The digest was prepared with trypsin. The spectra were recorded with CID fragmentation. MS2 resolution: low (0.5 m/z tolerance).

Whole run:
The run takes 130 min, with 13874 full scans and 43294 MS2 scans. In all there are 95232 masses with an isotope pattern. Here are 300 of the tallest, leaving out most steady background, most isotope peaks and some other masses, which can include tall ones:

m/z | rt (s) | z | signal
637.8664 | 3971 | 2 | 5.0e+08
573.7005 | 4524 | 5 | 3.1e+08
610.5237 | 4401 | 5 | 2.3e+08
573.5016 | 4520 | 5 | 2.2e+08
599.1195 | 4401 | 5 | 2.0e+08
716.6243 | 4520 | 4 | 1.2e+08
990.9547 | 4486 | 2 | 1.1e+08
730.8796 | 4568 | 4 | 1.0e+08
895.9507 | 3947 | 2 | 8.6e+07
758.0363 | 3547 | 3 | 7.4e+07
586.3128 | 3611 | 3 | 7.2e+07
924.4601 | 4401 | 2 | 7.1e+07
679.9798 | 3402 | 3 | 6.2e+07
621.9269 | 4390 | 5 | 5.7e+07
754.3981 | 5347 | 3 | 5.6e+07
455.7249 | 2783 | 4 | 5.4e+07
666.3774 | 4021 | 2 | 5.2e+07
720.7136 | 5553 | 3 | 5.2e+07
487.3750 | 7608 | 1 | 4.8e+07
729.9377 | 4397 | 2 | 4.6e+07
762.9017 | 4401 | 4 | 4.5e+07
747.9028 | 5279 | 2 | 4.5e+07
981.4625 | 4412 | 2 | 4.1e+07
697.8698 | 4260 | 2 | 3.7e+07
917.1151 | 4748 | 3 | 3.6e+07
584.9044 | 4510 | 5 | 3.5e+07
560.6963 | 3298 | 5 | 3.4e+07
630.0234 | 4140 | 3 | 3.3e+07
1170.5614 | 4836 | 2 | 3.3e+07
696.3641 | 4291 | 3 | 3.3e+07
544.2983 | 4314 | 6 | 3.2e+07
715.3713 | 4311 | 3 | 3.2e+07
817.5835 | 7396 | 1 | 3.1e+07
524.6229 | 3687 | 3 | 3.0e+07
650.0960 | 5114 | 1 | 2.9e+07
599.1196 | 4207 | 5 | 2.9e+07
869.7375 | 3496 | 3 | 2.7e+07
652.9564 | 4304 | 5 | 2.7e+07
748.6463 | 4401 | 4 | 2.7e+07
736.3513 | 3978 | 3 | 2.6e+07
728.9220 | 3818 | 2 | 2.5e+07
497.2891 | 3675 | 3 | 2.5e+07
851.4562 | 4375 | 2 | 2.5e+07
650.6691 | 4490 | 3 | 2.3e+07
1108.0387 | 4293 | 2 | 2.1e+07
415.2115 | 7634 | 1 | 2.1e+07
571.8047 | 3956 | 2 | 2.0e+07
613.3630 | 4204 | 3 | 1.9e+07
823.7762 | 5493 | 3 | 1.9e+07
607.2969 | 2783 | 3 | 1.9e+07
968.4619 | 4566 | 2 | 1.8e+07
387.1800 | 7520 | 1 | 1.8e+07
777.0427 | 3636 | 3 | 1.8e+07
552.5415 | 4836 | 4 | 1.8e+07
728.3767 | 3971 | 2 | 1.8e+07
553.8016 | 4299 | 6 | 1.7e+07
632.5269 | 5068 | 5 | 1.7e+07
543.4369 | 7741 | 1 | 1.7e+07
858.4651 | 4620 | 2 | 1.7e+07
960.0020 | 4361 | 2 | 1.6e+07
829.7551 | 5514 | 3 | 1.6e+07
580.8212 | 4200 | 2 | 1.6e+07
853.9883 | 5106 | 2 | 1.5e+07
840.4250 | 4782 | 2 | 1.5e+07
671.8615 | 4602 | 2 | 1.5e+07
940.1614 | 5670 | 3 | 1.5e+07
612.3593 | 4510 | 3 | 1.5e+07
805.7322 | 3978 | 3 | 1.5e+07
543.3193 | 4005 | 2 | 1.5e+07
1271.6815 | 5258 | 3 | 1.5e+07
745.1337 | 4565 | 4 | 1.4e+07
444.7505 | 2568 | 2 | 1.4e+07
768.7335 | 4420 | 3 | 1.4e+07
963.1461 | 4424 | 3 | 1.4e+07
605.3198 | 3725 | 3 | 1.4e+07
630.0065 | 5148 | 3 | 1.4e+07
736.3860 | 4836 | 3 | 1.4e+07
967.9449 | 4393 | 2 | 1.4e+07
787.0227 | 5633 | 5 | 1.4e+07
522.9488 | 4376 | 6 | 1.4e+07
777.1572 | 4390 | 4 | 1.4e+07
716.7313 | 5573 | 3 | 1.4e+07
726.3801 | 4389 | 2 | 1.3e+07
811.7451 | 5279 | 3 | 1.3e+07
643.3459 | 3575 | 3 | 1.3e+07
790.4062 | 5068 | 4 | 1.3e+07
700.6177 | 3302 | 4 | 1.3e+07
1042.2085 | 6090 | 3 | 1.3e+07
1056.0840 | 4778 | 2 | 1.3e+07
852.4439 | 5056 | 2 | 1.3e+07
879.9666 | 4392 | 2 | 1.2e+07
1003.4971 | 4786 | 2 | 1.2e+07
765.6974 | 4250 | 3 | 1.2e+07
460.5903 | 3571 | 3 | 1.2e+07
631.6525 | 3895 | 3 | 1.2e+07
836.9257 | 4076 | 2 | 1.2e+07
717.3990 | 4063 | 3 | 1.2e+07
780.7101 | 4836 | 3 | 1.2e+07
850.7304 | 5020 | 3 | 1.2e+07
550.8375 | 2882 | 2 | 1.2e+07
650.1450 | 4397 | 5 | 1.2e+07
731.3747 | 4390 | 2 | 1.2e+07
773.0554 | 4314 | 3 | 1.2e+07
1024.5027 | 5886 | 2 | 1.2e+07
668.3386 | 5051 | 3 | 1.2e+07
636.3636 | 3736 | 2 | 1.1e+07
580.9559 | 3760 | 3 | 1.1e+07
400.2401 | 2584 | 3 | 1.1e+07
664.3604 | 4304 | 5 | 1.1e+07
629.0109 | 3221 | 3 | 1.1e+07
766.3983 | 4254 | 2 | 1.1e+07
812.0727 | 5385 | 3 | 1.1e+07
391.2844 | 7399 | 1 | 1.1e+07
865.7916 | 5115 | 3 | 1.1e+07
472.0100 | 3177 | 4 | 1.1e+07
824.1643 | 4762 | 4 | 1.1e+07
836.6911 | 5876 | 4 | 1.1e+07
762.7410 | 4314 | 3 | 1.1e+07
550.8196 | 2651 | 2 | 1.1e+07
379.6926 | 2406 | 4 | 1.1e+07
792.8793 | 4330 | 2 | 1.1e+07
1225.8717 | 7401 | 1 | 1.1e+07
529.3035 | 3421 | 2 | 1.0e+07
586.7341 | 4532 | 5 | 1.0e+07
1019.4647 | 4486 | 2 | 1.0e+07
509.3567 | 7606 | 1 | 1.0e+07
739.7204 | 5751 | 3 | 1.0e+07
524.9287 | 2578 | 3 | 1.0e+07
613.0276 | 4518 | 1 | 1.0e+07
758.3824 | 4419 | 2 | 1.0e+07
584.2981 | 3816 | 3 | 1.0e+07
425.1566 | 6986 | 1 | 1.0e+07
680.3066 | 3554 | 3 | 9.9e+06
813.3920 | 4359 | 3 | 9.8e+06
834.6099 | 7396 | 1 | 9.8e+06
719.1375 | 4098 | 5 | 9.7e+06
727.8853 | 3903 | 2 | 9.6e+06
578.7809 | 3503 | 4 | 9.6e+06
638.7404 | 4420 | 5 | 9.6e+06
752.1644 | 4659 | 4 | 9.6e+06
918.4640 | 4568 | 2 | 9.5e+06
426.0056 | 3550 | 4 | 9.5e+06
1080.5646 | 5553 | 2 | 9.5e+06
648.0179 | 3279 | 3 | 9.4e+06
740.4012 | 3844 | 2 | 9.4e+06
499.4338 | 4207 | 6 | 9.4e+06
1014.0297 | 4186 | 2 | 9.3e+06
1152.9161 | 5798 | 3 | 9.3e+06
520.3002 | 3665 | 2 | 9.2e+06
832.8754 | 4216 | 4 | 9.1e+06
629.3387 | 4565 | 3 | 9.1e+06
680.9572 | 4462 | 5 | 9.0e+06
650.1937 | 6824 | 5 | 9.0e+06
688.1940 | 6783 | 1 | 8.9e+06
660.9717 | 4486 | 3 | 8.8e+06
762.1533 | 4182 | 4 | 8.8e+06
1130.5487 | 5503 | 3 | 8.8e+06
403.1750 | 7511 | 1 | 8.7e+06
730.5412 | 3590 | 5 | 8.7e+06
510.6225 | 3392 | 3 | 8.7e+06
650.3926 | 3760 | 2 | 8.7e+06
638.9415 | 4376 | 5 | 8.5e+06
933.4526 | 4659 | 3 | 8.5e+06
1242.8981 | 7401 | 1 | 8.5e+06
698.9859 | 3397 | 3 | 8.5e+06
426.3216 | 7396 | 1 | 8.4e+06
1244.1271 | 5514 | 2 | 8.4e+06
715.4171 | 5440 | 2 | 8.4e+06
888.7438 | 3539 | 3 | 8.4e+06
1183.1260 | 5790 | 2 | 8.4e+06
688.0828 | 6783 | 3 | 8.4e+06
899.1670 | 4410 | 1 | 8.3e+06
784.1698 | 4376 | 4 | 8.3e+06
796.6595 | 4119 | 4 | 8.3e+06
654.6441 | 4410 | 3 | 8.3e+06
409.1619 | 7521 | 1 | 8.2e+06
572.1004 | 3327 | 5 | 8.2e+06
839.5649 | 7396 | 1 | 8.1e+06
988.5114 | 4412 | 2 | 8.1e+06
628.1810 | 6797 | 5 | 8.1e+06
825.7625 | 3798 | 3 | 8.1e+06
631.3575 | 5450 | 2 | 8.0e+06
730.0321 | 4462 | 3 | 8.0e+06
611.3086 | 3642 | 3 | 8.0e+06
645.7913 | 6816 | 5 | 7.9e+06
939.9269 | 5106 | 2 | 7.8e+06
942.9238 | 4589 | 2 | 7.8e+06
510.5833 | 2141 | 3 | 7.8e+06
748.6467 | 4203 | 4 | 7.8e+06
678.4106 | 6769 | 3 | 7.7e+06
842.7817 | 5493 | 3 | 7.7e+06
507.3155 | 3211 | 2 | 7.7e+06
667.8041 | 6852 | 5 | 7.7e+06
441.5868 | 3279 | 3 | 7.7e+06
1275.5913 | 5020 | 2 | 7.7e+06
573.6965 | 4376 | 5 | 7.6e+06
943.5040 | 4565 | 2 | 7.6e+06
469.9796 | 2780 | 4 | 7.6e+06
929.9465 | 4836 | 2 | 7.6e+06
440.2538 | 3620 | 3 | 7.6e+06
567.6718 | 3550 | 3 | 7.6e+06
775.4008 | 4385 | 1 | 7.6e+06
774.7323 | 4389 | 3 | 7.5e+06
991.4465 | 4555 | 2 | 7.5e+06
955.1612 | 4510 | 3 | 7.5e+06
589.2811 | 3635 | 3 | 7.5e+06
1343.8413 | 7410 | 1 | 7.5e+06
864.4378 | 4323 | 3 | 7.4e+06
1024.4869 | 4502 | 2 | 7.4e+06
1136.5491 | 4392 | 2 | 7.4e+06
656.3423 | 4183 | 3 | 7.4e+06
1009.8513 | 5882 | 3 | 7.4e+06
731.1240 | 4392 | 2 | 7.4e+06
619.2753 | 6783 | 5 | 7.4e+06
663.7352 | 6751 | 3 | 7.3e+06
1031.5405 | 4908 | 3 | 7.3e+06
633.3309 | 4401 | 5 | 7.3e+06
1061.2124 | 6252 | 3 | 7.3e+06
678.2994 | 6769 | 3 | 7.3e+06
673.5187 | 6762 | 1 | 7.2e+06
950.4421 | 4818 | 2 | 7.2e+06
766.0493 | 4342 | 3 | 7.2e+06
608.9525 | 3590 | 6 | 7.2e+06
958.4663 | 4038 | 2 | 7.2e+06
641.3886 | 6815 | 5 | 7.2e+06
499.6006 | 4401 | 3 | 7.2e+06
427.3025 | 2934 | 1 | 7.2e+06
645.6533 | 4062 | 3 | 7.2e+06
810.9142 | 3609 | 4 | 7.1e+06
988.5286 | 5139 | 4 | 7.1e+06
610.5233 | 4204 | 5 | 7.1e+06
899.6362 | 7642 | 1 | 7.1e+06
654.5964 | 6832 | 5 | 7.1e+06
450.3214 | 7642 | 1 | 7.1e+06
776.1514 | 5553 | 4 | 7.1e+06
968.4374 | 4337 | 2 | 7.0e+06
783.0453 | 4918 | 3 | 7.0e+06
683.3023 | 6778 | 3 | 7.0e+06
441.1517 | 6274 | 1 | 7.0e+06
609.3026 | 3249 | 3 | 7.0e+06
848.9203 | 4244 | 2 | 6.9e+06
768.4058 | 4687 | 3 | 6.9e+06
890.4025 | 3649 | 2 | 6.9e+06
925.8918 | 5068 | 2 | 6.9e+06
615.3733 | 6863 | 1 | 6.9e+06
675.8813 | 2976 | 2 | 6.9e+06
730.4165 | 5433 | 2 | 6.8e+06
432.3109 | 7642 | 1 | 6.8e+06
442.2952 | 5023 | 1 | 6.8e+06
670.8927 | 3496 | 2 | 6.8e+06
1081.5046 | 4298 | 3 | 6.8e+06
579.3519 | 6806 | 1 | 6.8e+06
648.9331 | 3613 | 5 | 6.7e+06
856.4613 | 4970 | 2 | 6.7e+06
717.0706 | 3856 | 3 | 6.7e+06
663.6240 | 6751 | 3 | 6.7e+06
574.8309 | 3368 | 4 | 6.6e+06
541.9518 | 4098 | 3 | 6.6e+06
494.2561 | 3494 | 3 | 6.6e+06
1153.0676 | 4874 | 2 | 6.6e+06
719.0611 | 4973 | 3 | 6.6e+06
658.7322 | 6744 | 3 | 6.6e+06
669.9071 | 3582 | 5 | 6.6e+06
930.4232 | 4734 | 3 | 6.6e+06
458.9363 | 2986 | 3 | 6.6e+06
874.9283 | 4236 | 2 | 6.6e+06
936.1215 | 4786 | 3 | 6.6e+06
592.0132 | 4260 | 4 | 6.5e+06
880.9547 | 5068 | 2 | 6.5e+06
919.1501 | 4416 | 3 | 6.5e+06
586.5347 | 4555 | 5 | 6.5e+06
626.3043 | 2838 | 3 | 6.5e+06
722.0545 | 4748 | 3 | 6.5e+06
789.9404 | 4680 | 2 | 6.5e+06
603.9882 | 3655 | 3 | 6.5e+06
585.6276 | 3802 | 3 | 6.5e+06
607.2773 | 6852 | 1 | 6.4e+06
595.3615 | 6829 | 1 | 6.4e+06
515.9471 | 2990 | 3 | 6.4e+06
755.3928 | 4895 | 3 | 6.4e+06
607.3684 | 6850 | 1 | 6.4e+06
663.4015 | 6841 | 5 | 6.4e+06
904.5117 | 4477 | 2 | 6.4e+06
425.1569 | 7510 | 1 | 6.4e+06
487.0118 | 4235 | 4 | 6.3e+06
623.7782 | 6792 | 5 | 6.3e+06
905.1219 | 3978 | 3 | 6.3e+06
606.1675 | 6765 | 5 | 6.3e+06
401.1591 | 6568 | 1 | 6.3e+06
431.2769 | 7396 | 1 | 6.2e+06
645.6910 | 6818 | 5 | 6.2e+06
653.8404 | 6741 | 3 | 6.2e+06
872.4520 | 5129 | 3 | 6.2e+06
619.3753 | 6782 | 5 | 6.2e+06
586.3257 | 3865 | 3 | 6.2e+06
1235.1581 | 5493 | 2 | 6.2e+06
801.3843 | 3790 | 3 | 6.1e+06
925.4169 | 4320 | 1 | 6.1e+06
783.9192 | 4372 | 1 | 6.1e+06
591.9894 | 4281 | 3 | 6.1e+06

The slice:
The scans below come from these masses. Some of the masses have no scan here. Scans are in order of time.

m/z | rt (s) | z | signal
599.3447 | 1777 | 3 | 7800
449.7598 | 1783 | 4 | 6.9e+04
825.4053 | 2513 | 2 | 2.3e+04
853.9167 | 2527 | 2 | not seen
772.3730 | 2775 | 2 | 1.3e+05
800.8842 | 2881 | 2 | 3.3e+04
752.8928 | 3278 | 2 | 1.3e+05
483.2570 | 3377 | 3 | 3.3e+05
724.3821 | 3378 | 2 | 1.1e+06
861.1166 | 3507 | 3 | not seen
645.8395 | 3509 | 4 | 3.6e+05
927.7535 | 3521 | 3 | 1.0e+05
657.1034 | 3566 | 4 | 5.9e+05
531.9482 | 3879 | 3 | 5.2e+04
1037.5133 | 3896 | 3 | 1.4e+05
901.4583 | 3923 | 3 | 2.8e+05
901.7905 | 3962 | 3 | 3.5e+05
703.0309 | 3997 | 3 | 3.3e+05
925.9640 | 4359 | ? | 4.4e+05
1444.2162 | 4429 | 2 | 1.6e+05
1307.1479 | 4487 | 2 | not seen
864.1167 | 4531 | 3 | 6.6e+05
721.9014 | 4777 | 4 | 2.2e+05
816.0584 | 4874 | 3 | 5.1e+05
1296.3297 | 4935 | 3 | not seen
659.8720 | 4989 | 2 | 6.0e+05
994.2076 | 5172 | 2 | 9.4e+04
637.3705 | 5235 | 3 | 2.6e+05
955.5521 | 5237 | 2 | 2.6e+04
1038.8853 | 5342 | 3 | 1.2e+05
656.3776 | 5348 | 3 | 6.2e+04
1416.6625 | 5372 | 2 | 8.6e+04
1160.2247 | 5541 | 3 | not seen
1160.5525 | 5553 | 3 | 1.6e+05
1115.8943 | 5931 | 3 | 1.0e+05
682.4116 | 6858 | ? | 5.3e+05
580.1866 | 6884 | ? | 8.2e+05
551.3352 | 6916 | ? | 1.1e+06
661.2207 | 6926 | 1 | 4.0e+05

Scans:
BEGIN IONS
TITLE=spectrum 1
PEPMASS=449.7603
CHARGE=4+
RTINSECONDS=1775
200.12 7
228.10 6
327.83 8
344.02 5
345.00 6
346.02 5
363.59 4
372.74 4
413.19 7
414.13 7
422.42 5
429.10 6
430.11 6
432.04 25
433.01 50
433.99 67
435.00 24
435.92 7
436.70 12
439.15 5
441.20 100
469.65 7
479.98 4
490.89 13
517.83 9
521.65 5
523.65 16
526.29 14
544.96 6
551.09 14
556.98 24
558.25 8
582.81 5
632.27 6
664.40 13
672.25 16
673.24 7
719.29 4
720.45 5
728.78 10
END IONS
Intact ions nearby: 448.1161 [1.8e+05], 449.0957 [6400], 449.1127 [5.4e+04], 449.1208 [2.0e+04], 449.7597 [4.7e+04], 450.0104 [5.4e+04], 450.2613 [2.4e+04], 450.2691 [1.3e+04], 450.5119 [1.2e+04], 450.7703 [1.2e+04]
Candidates, best first:
1. KVIQYLAHVASSHKSK - 99%
Labelled peaks:
- y_15+++, 556.98
- y_14+++, 523.65
- y_10++, 526.29
- y_9++, 490.89
- y_12++, 664.40
- y_13++, 728.78
- a_2+, 200.12
- b_2+, 228.10
- b_5+, 632.27
- y_11++, 582.81
- y_8++, 422.42

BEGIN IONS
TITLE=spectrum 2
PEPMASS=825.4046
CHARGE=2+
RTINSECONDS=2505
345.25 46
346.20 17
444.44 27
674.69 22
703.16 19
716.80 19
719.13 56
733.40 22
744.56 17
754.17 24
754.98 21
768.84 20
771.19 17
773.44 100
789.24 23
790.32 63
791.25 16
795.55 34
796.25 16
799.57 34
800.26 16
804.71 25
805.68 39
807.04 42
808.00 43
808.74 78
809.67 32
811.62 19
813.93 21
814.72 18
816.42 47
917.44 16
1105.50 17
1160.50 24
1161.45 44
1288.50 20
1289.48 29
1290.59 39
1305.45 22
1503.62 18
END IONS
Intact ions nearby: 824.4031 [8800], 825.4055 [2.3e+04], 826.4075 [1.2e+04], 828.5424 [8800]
Candidates, best first:
1. AAAFEDQENETVVVK - 99%
Labelled peaks:
- y_14++, 790.32
- y_12++, 719.13
- parent-H2O++, 816.42
- y_3+, 345.25
- y_11+, 1289.48
- y_4+, 444.44
- y_10+, 1160.50
- b_7+, 733.40
- y_6+, 674.69
- b_12+, 1305.45
- b_12-NH3+, 1288.50
- b_14+, 1503.62
- b_10+, 1105.50
- y_8+, 917.44

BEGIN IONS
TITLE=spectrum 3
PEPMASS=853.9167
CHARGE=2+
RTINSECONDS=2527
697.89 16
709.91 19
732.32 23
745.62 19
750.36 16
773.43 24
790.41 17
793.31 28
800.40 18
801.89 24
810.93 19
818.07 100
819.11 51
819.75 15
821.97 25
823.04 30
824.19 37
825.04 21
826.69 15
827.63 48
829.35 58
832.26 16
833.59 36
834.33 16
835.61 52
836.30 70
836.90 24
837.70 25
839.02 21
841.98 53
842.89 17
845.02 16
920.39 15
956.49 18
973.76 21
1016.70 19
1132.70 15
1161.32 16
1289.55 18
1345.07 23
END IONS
Candidates, best first:
1. [Carbamidomethyl]-AAAFEDQENETVVVK - 25%
2. something else - 75%
Labelled peaks:
- y_11+, 1289.55
- b_7+, 790.41
- parent-H2O++, 845.02

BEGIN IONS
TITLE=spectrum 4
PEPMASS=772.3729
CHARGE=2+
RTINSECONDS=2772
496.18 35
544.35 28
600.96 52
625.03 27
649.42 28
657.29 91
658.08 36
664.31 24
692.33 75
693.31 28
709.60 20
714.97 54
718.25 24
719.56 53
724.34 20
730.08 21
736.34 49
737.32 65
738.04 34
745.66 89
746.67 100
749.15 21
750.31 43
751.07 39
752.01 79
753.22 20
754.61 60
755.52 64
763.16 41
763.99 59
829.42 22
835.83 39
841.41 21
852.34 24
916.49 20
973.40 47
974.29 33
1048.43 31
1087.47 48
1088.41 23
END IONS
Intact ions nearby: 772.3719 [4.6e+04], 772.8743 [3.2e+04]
Candidates, best first:
1. DDILNGSHPVSFDK - 99%
Labelled peaks:
- y_12++, 657.29
- y_6+, 692.33
- y_13++, 714.97
- y_11++, 600.96
- y_10+, 1087.47
- y_9+, 973.40
- parent-H2O++, 763.16
- y_4+, 496.18
- y_9+ iso1, 974.29
- b_10+, 1048.43
- y_10++, 544.35
- y_6+ iso1, 693.31
- b_8+, 852.34
- y_10+ iso1, 1088.41
- y_7+, 829.42
- y_8+, 916.49

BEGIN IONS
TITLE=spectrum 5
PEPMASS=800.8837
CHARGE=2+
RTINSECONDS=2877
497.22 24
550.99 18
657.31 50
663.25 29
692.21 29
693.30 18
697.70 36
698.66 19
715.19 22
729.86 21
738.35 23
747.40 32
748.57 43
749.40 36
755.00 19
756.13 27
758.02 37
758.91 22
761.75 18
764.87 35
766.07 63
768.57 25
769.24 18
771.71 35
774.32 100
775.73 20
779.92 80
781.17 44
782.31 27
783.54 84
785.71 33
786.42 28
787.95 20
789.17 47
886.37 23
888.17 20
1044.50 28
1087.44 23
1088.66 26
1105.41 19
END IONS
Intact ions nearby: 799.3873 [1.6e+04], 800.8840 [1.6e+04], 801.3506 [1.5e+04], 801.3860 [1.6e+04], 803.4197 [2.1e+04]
Candidates, best first:
1. [Carbamidomethyl]-DDILNGSHPVSFDK - 15%
2. D[Carbamidomethyl]DILNGSHPVSFDK - 15%
3. DD[Carbamidomethyl]ILNGSHPVSFDK - 5%
4. something else - 65%
The site of the modification is ambiguous.
Labelled peaks (best match):
- y_12++ or a_6+, 657.31
- y_6+, 692.21
- y_10+, 1087.44
- y_13++, 715.19
- b_10+, 1105.41

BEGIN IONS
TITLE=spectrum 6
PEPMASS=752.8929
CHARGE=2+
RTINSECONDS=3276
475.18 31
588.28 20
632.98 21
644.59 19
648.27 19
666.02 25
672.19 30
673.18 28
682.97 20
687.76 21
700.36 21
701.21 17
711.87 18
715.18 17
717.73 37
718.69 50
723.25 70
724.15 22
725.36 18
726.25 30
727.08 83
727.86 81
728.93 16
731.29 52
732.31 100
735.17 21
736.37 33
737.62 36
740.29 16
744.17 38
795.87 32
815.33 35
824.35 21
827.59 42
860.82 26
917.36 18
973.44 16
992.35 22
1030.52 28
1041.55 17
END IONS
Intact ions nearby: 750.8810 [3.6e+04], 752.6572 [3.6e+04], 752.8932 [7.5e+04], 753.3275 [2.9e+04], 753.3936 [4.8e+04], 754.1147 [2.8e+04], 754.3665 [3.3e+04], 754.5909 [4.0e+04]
Candidates, best first:
1. [Carbamidomethyl]-TMLESAGGLIQTAR - 30%
2. something else - 70%
Labelled peaks:
- parent-H2O++, 744.17
- y_8+, 815.33
- y_4+, 475.18
- b_6-H2O+, 672.19
- b_10+, 1030.52
- y_5+, 588.28
- b_9+, 917.36
- y_7-H2O+, 740.29
- y_10+, 973.44

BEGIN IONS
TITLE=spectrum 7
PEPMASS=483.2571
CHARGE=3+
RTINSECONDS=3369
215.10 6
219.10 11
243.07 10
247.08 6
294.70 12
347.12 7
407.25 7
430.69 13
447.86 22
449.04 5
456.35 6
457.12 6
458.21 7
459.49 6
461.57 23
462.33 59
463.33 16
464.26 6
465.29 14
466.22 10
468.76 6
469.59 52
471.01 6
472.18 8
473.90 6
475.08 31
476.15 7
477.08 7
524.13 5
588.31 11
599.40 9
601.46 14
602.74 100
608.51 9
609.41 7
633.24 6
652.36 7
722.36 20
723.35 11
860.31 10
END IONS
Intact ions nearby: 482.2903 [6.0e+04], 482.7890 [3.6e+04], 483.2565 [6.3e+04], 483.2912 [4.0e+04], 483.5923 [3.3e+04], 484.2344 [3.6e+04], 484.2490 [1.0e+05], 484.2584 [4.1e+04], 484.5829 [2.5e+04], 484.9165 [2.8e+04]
Candidates, best first:
1. TMLESAGGLIQTAR - 90%
Labelled peaks:
- y_4+ or b_4+, 475.08
- b_9++, 430.69
- y_5++, 294.70
- y_5+, 588.31
- b_9+, 860.31
- y_12++, 608.51
- y_12-H2O++, 599.40
- y_3+, 347.12
- b_2-H2O+, 215.10
- b_6+, 633.24

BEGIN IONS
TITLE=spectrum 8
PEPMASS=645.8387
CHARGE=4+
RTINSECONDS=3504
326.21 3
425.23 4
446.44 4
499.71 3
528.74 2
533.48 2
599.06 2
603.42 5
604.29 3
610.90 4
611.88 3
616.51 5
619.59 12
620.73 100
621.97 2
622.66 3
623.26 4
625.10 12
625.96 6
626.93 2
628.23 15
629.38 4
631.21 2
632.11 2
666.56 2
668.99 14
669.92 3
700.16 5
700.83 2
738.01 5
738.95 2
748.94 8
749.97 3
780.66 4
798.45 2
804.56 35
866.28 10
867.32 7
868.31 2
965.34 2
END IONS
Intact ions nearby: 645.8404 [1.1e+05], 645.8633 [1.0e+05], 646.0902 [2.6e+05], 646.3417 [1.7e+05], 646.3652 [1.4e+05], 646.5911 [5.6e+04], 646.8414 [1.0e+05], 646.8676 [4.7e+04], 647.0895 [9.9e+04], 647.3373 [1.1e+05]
Candidates, best first:
1. AVAQLTYHSLC[Carbamidomethyl]PPDDLANRGLLR - 90%
Labelled peaks:
- y_11++, 620.73
- y_21+++, 804.56
- y_12++, 668.99
- b_8-H2O+, 866.28
- y_13++, 748.94
- b_8-H2O+ iso1, 867.32

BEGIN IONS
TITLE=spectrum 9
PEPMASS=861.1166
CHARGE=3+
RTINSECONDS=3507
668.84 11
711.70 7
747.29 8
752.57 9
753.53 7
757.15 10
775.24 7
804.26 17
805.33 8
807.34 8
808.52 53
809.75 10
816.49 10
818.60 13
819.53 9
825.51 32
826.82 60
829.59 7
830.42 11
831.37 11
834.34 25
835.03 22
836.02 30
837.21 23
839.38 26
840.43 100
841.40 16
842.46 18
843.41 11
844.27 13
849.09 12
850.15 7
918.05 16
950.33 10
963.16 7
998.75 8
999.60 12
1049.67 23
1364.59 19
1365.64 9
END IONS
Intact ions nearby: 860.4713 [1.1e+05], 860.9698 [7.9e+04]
Candidates, best first:
1. AVAQLTYHSLC[Carbamidomethyl]PPDDLANRGLLR as its M+1 isotope - 75%
2. something else - 25%
Labelled peaks:
- y_15-NH3++ or y_15-H2O++, 840.43
- y_18++, 1049.67
- b_15++, 835.03
- y_21+++, 804.26
- y_15++, 849.09
- y_12++, 668.84
- b_7+, 747.29

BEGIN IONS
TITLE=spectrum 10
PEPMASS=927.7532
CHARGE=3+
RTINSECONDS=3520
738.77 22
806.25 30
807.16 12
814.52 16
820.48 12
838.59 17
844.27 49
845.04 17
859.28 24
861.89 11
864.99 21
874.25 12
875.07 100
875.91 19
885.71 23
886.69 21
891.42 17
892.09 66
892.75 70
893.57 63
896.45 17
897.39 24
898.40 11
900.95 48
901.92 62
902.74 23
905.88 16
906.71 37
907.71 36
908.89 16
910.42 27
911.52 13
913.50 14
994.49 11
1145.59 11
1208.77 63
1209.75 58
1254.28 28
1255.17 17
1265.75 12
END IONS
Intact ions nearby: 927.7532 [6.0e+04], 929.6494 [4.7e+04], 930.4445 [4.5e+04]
Candidates, best first:
1. SYNPFDDDVEEEDTRPAPWKDVR as its M+1 isotope - 35%
2. something else - 65%
Labelled peaks:
- y_20++, 1208.77
- y_21+++, 844.27
- b_15++, 906.71
- y_20+++, 806.25
- b_21++, 1254.28
- y_21++, 1265.75

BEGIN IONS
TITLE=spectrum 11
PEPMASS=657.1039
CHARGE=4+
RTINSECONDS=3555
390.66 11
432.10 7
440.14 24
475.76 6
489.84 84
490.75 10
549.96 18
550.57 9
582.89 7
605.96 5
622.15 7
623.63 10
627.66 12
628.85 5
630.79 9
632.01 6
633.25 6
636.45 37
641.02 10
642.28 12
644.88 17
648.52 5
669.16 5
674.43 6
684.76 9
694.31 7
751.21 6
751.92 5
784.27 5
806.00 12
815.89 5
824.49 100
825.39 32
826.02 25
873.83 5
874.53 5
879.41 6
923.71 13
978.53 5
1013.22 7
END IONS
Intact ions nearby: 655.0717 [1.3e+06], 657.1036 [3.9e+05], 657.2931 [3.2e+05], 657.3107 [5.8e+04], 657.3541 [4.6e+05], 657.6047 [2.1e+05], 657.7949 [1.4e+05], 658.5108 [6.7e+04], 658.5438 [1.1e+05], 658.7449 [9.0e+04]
Candidates, best first:
1. RLPGDIQVVPIGVGPHANMQELER - 90%
Labelled peaks:
- y_15++, 824.49
- b_9++, 489.84
- b_8++, 440.14
- y_15+++, 549.96
- y_17++, 923.71
- b_7++, 390.66
- b_12++, 623.63
- y_5+, 674.43
- b_8+, 879.41
- b_9+, 978.53

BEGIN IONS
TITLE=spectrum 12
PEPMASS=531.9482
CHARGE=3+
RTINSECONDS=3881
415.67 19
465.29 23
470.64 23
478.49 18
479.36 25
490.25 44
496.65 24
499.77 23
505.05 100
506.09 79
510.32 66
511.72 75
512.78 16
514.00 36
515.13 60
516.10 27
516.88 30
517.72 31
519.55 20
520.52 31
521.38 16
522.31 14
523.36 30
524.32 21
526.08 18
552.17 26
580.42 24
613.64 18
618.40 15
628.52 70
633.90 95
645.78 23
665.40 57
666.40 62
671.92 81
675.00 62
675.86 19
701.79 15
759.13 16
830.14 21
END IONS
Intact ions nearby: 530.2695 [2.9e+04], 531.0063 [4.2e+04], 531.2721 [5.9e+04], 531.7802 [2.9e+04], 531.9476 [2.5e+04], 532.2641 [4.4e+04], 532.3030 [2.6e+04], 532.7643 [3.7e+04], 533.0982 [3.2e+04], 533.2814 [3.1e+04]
Candidates, best first:
1. [Carbamidomethyl]-GMLREDAVLEYLK - 65%
2. GM[Carbamidomethyl]LREDAVLEYLK - 5%
3. something else - 30%
The site of the modification is ambiguous.
Labelled peaks (best match):
- y_11++, 675.00
- b_4+, 515.13
- y_5+, 665.40
- b_4+ iso1, 516.10
- y_4+, 552.17
- b_8++, 465.29
- b_7+, 830.14
- b_7++, 415.67
- parent-H2O+++, 526.08
- b_6+, 759.13
- y_10++, 618.40

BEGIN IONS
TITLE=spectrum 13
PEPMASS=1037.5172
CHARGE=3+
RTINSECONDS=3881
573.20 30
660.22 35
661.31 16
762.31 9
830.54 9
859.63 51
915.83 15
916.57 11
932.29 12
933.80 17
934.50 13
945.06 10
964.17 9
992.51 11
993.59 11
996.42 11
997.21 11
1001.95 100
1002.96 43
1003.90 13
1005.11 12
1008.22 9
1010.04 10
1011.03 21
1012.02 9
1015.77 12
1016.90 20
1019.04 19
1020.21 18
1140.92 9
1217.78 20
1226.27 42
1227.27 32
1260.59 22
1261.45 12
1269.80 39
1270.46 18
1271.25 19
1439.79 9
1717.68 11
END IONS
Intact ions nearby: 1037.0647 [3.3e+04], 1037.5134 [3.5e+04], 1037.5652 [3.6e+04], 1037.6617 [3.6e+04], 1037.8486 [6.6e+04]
Candidates, best first:
1. GNNILIVAHASSLEAC[Carbamidomethyl]TC[Carbamidomethyl]QLQGLSPQNSK - 90%
Labelled peaks:
- y_18-H2O++, 1001.95
- b_23++, 1226.27
- b_24++, 1269.80
- y_6+, 660.22
- y_5+, 573.20
- b_24-H2O++, 1260.59
- y_18++, 1011.03
- y_6+ iso1, 661.31
- b_9+, 932.29
- b_21++, 1140.92
- y_8+, 830.54

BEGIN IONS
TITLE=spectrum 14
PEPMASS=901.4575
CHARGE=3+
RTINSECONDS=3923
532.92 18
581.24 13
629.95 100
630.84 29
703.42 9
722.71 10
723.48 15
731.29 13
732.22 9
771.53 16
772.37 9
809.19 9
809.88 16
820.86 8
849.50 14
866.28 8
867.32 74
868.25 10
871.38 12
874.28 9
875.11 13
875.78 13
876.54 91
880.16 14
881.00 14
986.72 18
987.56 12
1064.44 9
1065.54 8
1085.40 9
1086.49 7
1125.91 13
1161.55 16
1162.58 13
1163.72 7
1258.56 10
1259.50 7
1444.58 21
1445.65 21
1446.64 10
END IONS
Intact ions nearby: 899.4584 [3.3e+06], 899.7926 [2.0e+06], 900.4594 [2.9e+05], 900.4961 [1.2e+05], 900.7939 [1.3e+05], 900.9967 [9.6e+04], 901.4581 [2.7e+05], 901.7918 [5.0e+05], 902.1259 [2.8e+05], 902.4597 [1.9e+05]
Candidates, best first:
1. VREAFQPQEPDFPPPPPDLEQLR - 90%
Labelled peaks:
- y_11++, 629.95
- b_12+ iso1, 1445.65
- b_12+, 1444.58
- y_9++, 532.92
- y_17++, 986.72
- y_14++, 809.88
- b_13++, 771.53
- y_10+, 1161.55
- y_10+ iso1, 1162.58
- y_10++, 581.24
- b_6+, 731.29
- b_12++, 722.71
- y_11+, 1258.56
- b_9+, 1085.40
- y_12++, 703.42
- y_9+, 1064.44
- y_15++, 874.28
- y_11+ iso1, 1259.50
- b_9+ iso1, 1086.49

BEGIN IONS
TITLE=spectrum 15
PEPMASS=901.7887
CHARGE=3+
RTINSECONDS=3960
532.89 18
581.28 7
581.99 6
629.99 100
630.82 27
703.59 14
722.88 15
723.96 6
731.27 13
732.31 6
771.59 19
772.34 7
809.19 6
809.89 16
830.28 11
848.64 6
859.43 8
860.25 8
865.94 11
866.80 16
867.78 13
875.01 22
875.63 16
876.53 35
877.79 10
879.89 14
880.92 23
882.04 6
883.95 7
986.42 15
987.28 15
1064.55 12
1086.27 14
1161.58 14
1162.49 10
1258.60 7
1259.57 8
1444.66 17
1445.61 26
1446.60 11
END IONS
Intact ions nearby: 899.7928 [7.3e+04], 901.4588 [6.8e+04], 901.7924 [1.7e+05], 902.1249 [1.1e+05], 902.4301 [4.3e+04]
Candidates, best first:
1. VREAFQPQEPDFPPPPPDLEQLR as its M+1 isotope - 75%
2. VREAFQ[Deamidated]PQEPDFPPPPPDLEQLR - 10%
3. something else - 15%
Labelled peaks (best match):
- y_11++, 629.99
- b_13++, 771.59
- y_9++, 532.89
- b_12+, 1444.66
- y_14++, 809.89
- b_12++, 722.88
- y_17++, 986.42
- y_10+, 1161.58
- y_12++, 703.59
- b_6+, 731.27
- y_9+, 1064.55
- y_10+ iso1, 1162.49
- b_15-H2O++, 859.43
- y_11+, 1258.60
- y_10++, 581.28
- b_6+ iso1, 732.31

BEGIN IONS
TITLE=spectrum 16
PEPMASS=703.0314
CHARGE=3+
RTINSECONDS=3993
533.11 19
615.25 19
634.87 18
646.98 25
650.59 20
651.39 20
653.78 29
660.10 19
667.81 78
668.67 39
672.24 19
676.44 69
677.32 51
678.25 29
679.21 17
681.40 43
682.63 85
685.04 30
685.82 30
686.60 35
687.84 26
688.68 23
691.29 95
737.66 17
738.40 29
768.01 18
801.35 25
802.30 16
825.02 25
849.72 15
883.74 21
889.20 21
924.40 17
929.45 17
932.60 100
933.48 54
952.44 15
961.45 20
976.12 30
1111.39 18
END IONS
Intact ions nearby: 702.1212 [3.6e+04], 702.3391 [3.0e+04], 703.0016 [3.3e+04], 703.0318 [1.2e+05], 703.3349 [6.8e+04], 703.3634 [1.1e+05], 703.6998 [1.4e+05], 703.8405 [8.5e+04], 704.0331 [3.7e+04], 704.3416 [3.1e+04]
Candidates, best first:
1. [Carbamidomethyl]-VSSQDYGRDLQSVQNLLK - 75%
2. something else - 25%
Labelled peaks:
- y_16++, 932.60
- y_17++, 976.12
- b_11++, 653.78
- y_7+, 801.35
- y_14++, 825.02
- y_15++, 889.20
- b_9++, 533.11
- y_5+, 615.25
- y_8+, 929.45
- b_16++, 924.40
- y_7+ iso1, 802.30

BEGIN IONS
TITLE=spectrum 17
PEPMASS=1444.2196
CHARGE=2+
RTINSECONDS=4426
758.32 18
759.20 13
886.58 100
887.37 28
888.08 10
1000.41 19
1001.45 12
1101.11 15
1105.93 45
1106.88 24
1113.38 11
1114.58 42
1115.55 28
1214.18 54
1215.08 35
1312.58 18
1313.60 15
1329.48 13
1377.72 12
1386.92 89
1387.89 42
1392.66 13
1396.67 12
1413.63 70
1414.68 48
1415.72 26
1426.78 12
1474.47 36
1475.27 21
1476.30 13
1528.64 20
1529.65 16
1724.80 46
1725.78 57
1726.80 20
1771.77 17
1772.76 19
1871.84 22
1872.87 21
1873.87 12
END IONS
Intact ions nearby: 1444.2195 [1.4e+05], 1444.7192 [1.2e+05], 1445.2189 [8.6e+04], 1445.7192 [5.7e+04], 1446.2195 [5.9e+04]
Candidates, best first:
1. DNC[Carbamidomethyl]APESIEFPVSEAQILEARPLSSK - 90%
Labelled peaks:
- y_25++, 1386.92
- y_16+ iso1, 1725.78
- y_22++, 1214.18
- y_16+, 1724.80
- y_8+, 887.37
- y_17+, 1871.84
- y_17+ iso1, 1872.87
- y_14+, 1528.64
- y_9+, 1000.41
- y_12+, 1312.58
- y_7+, 758.32
- y_14+ iso1, 1529.65
- y_20++, 1101.11
- y_12+ iso1, 1313.60
- y_24++, 1329.48
- y_9+ iso1, 1001.45
- y_25-H2O++, 1377.72
- y_10+, 1113.38

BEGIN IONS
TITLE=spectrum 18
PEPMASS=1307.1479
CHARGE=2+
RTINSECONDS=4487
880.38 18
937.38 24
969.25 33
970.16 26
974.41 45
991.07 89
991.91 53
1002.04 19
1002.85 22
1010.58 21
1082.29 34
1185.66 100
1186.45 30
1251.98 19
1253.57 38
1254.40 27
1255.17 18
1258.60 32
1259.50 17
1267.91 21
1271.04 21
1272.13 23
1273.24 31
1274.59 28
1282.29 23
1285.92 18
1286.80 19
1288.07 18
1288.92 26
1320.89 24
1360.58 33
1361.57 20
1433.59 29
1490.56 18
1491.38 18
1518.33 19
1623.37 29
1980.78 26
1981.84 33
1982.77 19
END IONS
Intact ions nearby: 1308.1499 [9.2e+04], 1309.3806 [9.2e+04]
Candidates, best first:
1. ERIPEALAGPPNDFGLFLSDDDPK - 60%
2. something else - 40%
Labelled peaks:
- b_22++, 1185.66
- y_11+, 1253.57
- b_13+, 1360.58
- y_11+ iso1, 1254.40
- b_9+, 937.38
- b_13+ iso1, 1361.57
- b_8+, 880.38
- b_14-NH3+, 1490.56
- b_14-NH3+ iso1, 1491.38

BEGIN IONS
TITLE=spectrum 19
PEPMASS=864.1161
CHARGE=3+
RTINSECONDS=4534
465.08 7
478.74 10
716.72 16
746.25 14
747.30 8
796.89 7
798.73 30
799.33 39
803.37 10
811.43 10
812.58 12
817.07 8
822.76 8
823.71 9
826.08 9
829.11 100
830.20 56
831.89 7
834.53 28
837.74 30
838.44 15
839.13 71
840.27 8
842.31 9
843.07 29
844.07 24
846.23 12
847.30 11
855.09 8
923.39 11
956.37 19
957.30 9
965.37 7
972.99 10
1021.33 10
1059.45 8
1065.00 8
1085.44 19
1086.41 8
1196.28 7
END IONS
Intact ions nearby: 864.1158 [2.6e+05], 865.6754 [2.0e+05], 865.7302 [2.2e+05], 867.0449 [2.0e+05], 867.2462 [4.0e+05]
Candidates, best first: not identified

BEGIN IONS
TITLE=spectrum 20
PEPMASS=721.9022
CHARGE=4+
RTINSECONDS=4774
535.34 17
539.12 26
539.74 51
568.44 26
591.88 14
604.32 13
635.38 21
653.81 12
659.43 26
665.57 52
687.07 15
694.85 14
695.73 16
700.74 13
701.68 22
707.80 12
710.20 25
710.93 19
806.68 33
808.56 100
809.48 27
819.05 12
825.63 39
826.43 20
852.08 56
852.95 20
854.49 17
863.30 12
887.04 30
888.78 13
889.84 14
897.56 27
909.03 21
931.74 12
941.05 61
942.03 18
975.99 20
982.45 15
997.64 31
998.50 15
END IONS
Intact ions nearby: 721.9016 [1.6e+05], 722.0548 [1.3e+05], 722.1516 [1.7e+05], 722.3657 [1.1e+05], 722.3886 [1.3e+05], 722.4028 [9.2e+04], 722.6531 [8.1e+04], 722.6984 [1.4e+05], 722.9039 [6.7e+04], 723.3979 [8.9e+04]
Candidates, best first:
1. IIALGPTGAQFLSPVIVEIPH[Carbamidomethyl]FASHGR - 20%
2. IIALGPTGAQFLSPVIVEIPHFASH[Carbamidomethyl]GR - 20%
3. something else - 60%
The site of the modification is ambiguous.
Labelled peaks (best match):
- y_14++, 808.56
- y_15++, 852.08
- y_9++ or y_14+++, 539.74
- y_23+++, 825.63
- y_22+++, 806.68
- y_25+++, 887.04
- b_13++, 635.38

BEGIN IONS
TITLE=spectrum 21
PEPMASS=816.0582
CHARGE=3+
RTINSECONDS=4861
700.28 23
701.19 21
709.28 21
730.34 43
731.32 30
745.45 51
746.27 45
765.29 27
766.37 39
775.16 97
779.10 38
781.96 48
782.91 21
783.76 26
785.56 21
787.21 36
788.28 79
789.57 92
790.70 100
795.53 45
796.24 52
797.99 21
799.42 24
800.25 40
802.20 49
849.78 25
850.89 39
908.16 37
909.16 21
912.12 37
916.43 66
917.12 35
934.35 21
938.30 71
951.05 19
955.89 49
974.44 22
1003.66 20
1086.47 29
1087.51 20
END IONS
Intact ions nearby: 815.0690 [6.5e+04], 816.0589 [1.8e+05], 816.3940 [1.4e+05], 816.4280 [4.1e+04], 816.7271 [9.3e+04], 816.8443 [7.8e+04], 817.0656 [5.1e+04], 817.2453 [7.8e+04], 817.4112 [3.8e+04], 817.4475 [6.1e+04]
Candidates, best first: none found

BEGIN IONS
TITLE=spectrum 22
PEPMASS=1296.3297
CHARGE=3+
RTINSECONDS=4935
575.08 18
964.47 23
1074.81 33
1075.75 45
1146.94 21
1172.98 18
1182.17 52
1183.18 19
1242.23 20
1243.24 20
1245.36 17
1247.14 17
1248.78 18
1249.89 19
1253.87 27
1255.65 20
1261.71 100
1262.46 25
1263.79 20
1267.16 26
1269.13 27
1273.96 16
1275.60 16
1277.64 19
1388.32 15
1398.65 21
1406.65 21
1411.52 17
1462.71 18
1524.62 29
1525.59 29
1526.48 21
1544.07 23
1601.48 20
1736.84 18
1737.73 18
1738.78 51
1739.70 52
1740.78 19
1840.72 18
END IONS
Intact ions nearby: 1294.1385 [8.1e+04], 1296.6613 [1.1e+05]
Candidates, best first:
1. [Carbamidomethyl]-IDEPLEGSEDRIITITGTQDQIQNAQYLLQNSVK - 30%
2. something else - 70%
Labelled peaks:
- y_21++, 1182.17
- b_15+ iso1, 1739.70
- b_15+, 1738.78
- y_19++, 1074.81
- b_13+ iso1, 1525.59
- b_13+, 1524.62
- b_27++, 1544.07
- y_8+, 964.47
- b_25++, 1398.65
- y_11+, 1277.64
- y_31++, 1736.84
- b_26++, 1462.71
- y_5+, 575.08
- b_12+, 1411.52

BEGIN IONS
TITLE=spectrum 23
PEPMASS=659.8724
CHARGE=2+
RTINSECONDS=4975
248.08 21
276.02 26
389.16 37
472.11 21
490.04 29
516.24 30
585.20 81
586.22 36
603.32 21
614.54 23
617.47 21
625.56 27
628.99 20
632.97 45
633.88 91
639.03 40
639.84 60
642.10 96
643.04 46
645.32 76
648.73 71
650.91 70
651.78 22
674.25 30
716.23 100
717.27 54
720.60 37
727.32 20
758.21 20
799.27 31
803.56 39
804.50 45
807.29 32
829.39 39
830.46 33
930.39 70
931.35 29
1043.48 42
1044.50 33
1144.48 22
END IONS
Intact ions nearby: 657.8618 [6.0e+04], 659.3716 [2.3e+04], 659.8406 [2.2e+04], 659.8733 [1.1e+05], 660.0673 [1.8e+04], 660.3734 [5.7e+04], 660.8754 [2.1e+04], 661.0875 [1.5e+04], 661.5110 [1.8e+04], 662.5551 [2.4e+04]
Candidates, best first:
1. TWLDSAKEIKK - 98%
Labelled peaks:
- y_6+, 716.23
- b_5-H2O+, 585.20
- y_5+, 645.32
- parent-H2O++, 650.91
- y_6+ iso1, 717.27
- y_7+, 803.56
- b_5-H2O+ iso1, 586.22
- b_4+, 516.24
- b_6+, 674.25
- b_5+, 603.32

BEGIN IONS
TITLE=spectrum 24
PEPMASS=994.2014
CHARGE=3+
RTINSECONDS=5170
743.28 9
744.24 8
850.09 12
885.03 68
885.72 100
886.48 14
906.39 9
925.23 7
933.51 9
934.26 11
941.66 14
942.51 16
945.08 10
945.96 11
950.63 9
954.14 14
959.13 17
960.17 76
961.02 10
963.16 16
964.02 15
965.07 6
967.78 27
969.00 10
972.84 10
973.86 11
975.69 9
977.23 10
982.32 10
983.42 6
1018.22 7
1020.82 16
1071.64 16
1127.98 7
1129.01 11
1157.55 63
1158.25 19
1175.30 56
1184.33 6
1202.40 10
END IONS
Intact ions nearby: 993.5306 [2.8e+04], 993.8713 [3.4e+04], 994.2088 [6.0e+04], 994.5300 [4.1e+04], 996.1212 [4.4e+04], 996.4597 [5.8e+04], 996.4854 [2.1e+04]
Candidates, best first:
1. SVSLIILLTDGDPTVGETN[Deamidated]PTIIQNNVR - 25%
2. SVSLIILLTDGDPTVGETNPTIIQN[Deamidated]NVR - 10%
3. SVSLIILLTDGDPTVGETNPTIIQNN[Deamidated]VR - 10%
4. SVSLIILLTDGDPTVGETNPTIIQ[Deamidated]NNVR - 5%
5. something else - 50%
The site of the modification is ambiguous.
Labelled peaks (best match):
- y_20++, 1071.64
- y_6+, 743.28
- b_18++, 906.39
- y_21++, 1127.98

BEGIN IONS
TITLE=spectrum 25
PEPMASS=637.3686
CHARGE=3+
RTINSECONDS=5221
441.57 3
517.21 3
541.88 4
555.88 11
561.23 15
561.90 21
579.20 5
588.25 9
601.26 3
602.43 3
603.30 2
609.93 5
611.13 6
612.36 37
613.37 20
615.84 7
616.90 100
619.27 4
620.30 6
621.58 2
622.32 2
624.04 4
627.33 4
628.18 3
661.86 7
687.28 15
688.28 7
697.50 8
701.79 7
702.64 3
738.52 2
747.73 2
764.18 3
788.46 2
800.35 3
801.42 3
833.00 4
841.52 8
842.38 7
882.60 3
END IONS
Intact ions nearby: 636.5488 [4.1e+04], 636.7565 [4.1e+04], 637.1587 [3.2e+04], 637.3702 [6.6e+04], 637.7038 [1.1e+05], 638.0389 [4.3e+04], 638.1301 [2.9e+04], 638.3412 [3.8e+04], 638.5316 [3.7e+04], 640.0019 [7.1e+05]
Candidates, best first:
1. DLPESALRDLIVATVAVK - 99%
Labelled peaks:
- b_11++, 612.36
- y_16+++, 561.23
- y_7+, 687.28
- b_10++, 555.88
- y_6+, 588.25
- b_13++, 697.50
- y_16++, 841.52
- y_7+ iso1, 688.28
- y_8+, 800.35
- y_5+, 517.21

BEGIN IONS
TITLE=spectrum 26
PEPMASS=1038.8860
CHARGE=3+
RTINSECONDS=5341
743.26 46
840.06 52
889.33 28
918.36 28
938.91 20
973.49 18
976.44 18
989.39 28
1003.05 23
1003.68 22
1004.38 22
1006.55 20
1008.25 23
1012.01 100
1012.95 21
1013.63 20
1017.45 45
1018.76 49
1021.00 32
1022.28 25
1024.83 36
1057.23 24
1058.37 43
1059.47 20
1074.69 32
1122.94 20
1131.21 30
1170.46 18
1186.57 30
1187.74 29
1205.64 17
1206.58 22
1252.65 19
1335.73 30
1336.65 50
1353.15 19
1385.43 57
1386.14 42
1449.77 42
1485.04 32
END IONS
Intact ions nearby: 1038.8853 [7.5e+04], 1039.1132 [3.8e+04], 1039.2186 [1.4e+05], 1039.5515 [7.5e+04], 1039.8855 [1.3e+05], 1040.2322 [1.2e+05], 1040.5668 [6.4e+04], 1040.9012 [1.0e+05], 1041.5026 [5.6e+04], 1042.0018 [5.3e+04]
Candidates, best first:
1. RTVDLLC[Carbamidomethyl]SIFPSEVAQQLWQGQIVQAK - 90%
Labelled peaks:
- b_24++, 1385.43
- y_7+, 743.26
- b_9+, 1058.37
- b_26++, 1485.04
- b_23++, 1335.73
- b_20++, 1186.57
- y_9+, 1057.23
- b_19++, 1122.94
- b_9+ iso1, 1059.47
- b_17++, 973.49
- y_10+, 1170.46
- b_10+, 1205.64

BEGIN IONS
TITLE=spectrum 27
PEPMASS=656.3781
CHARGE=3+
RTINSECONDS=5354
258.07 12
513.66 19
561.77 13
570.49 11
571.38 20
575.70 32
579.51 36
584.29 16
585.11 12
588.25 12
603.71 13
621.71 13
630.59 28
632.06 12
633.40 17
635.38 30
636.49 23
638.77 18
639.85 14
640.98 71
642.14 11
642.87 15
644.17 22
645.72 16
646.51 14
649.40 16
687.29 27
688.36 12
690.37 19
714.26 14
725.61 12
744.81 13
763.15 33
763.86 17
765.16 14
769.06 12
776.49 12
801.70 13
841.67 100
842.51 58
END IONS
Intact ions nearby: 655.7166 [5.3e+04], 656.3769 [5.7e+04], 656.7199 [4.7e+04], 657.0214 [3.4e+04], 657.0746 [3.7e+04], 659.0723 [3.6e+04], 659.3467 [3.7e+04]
Candidates, best first:
1. [Carbamidomethyl]-DLPESALRDLIVATVAVK - 25%
2. D[Carbamidomethyl]LPESALRDLIVATVAVK - 10%
3. something else - 65%
The site of the modification is ambiguous.
Labelled peaks (best match):
- y_16++, 841.67
- b_11++, 640.98
- y_7+, 687.29
- y_6-NH3+ or a_5+, 571.38
- b_12++, 690.37
- y_12++, 649.40
- y_6+, 588.25
- y_7+ iso1, 688.36
- b_14++, 776.49
- a_2+, 258.07
- b_11-H2O++, 632.06

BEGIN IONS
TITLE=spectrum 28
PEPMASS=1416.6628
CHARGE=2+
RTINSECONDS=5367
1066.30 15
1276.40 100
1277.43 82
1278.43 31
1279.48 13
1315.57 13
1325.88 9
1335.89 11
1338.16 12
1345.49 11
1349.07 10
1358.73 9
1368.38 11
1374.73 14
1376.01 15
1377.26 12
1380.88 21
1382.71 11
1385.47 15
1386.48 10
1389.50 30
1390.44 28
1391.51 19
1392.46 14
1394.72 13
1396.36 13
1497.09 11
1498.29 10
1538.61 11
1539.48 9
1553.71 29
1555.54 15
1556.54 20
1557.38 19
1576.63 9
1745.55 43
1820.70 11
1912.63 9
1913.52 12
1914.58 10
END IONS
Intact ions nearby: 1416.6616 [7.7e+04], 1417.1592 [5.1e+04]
Candidates, best first:
1. QLGESFSGIYC[Carbamidomethyl]SLLPLGC[Carbamidomethyl]WSADSQR as its M+1 isotope - 60%
2. something else - 40%
Labelled peaks:
- y_11+, 1276.40
- y_11+ iso1, 1277.43
- y_12+, 1389.50
- y_12+ iso1, 1390.44
- y_9+, 1066.30
- b_14+, 1555.54
- y_16+ iso1, 1913.52
- b_14-NH3+, 1538.61
- b_14-NH3+ iso1, 1539.48
- y_16+, 1912.63

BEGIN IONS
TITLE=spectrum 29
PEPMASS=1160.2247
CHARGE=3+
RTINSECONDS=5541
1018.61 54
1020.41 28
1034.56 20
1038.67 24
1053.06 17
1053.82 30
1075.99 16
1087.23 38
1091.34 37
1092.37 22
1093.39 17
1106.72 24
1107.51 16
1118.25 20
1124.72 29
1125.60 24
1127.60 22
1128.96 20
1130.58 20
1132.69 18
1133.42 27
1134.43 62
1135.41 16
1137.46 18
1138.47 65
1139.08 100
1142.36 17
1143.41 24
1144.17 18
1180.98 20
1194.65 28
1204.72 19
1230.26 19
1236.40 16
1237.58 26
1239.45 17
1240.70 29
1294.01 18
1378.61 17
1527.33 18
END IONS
Candidates, best first:
1. ITAADRTEGSLEGC[Carbamidomethyl]LDC[Carbamidomethyl]LLQALAQNNAETSEK - 60%
2. something else - 40%
Labelled peaks:
- b_21++, 1138.47
- y_10+, 1091.34
- b_22++, 1194.65
- y_9+, 1020.41
- b_19++, 1038.67
- y_10+ iso1, 1092.37
- y_20++, 1118.25
- y_11+, 1204.72
- b_23++ or y_22-H2O++, 1230.26
- b_24++, 1294.01

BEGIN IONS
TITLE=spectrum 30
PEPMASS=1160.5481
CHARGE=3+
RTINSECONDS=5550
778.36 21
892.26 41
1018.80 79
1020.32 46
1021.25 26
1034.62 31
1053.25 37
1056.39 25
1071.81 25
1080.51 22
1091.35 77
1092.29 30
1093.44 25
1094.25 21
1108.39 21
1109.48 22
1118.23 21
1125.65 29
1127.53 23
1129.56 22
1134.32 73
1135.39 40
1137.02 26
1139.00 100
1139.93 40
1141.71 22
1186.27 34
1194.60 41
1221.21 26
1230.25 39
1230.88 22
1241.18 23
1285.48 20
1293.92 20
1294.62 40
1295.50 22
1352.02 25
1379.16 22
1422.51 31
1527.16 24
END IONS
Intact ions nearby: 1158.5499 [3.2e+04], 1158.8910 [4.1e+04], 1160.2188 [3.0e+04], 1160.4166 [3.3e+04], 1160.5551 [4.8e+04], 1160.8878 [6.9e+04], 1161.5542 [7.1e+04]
Candidates, best first:
1. ITAADRTEGSLEGC[Carbamidomethyl]LDC[Carbamidomethyl]LLQ[Deamidated]ALAQNNAETSEK - 25%
2. ITAADRTEGSLEGC[Carbamidomethyl]LDC[Carbamidomethyl]LLQALAQ[Deamidated]NNAETSEK - 10%
3. ITAADRTEGSLEGC[Carbamidomethyl]LDC[Carbamidomethyl]LLQALAQNNAETSEK as its M+1 isotope - 10%
4. something else - 55%
Labelled peaks (best match):
- b_21++, 1139.00
- y_10+, 1091.35
- y_9+, 1020.32
- y_8+, 892.26
- b_24++, 1294.62
- y_10+ iso1, 1092.29
- y_9+ iso1, 1021.25
- b_25++, 1352.02
- b_21-H2O++, 1129.56
- y_20-H2O++, 1109.48
- y_20++, 1118.23
- y_7+, 778.36
- b_24-H2O++, 1285.48

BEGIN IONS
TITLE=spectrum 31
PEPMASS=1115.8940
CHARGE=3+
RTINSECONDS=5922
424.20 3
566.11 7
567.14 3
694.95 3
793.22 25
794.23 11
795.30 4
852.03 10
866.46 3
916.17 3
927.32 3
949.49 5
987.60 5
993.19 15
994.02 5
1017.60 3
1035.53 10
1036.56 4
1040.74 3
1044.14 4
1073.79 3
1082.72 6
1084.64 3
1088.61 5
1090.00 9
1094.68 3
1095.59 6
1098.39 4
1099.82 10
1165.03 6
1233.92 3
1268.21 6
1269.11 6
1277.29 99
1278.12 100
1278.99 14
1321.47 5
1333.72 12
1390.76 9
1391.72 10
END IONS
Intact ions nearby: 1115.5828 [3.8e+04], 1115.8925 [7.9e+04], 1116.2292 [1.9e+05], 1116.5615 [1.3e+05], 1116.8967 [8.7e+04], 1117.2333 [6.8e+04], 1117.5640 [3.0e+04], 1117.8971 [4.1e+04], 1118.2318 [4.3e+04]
Candidates, best first:
1. [Gln->pyro-Glu]-QEEPVNIPQLQQQVETLYHSLLDRAEER - 90%
Labelled peaks:
- y_21++, 1277.29
- b_7+, 793.22
- y_25+++, 993.19
- y_22++, 1333.72
- b_7+ iso1, 794.23
- y_21+++, 852.03
- y_23++, 1390.76
- b_5+, 566.11
- y_21-H2O++, 1268.21
- y_9+, 1088.61
- y_17++, 1044.14
- y_11++, 694.95
- y_15++, 916.17
- y_14++, 866.46

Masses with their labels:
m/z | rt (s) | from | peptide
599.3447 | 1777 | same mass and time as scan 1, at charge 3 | KVIQYLAHVASSHKSK
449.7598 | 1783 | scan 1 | KVIQYLAHVASSHKSK
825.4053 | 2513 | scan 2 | AAAFEDQENETVVVK
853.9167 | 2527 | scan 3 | [Carbamidomethyl]-AAAFEDQENETVVVK (only a guess)
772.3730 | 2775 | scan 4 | DDILNGSHPVSFDK
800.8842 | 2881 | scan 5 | [Carbamidomethyl]-DDILNGSHPVSFDK (only a guess)
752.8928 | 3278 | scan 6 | [Carbamidomethyl]-TMLESAGGLIQTAR (only a guess)
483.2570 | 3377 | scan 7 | TMLESAGGLIQTAR
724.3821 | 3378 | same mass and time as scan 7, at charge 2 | TMLESAGGLIQTAR
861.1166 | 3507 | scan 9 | AVAQLTYHSLC[Carbamidomethyl]PPDDLANRGLLR as its M+1 isotope (uncertain)
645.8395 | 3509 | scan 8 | AVAQLTYHSLC[Carbamidomethyl]PPDDLANRGLLR
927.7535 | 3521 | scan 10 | SYNPFDDDVEEEDTRPAPWKDVR as its M+1 isotope (only a guess)
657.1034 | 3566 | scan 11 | RLPGDIQVVPIGVGPHANMQELER
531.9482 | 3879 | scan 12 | [Carbamidomethyl]-GMLREDAVLEYLK (uncertain)
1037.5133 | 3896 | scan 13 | GNNILIVAHASSLEAC[Carbamidomethyl]TC[Carbamidomethyl]QLQGLSPQNSK
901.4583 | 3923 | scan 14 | VREAFQPQEPDFPPPPPDLEQLR
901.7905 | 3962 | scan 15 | VREAFQPQEPDFPPPPPDLEQLR as its M+1 isotope (uncertain)
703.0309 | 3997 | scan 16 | [Carbamidomethyl]-VSSQDYGRDLQSVQNLLK (uncertain)
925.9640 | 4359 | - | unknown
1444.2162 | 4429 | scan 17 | DNC[Carbamidomethyl]APESIEFPVSEAQILEARPLSSK
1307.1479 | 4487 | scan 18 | ERIPEALAGPPNDFGLFLSDDDPK (uncertain)
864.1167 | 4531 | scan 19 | unknown
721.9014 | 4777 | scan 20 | IIALGPTGAQFLSPVIVEIPH[Carbamidomethyl]FASHGR (only a guess)
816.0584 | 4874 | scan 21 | unknown
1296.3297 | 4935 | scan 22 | [Carbamidomethyl]-IDEPLEGSEDRIITITGTQDQIQNAQYLLQNSVK (only a guess)
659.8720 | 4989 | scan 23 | TWLDSAKEIKK
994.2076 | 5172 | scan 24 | SVSLIILLTDGDPTVGETN[Deamidated]PTIIQNNVR (only a guess)
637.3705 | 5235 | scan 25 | DLPESALRDLIVATVAVK
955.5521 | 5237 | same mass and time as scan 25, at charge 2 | DLPESALRDLIVATVAVK
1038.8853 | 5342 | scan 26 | RTVDLLC[Carbamidomethyl]SIFPSEVAQQLWQGQIVQAK
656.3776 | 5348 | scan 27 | [Carbamidomethyl]-DLPESALRDLIVATVAVK (only a guess)
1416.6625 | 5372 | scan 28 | QLGESFSGIYC[Carbamidomethyl]SLLPLGC[Carbamidomethyl]WSADSQR as its M+1 isotope (uncertain)
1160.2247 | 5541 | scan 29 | ITAADRTEGSLEGC[Carbamidomethyl]LDC[Carbamidomethyl]LLQALAQNNAETSEK (uncertain)
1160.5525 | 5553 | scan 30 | ITAADRTEGSLEGC[Carbamidomethyl]LDC[Carbamidomethyl]LLQ[Deamidated]ALAQNNAETSEK (only a guess)
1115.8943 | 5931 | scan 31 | [Gln->pyro-Glu]-QEEPVNIPQLQQQVETLYHSLLDRAEER
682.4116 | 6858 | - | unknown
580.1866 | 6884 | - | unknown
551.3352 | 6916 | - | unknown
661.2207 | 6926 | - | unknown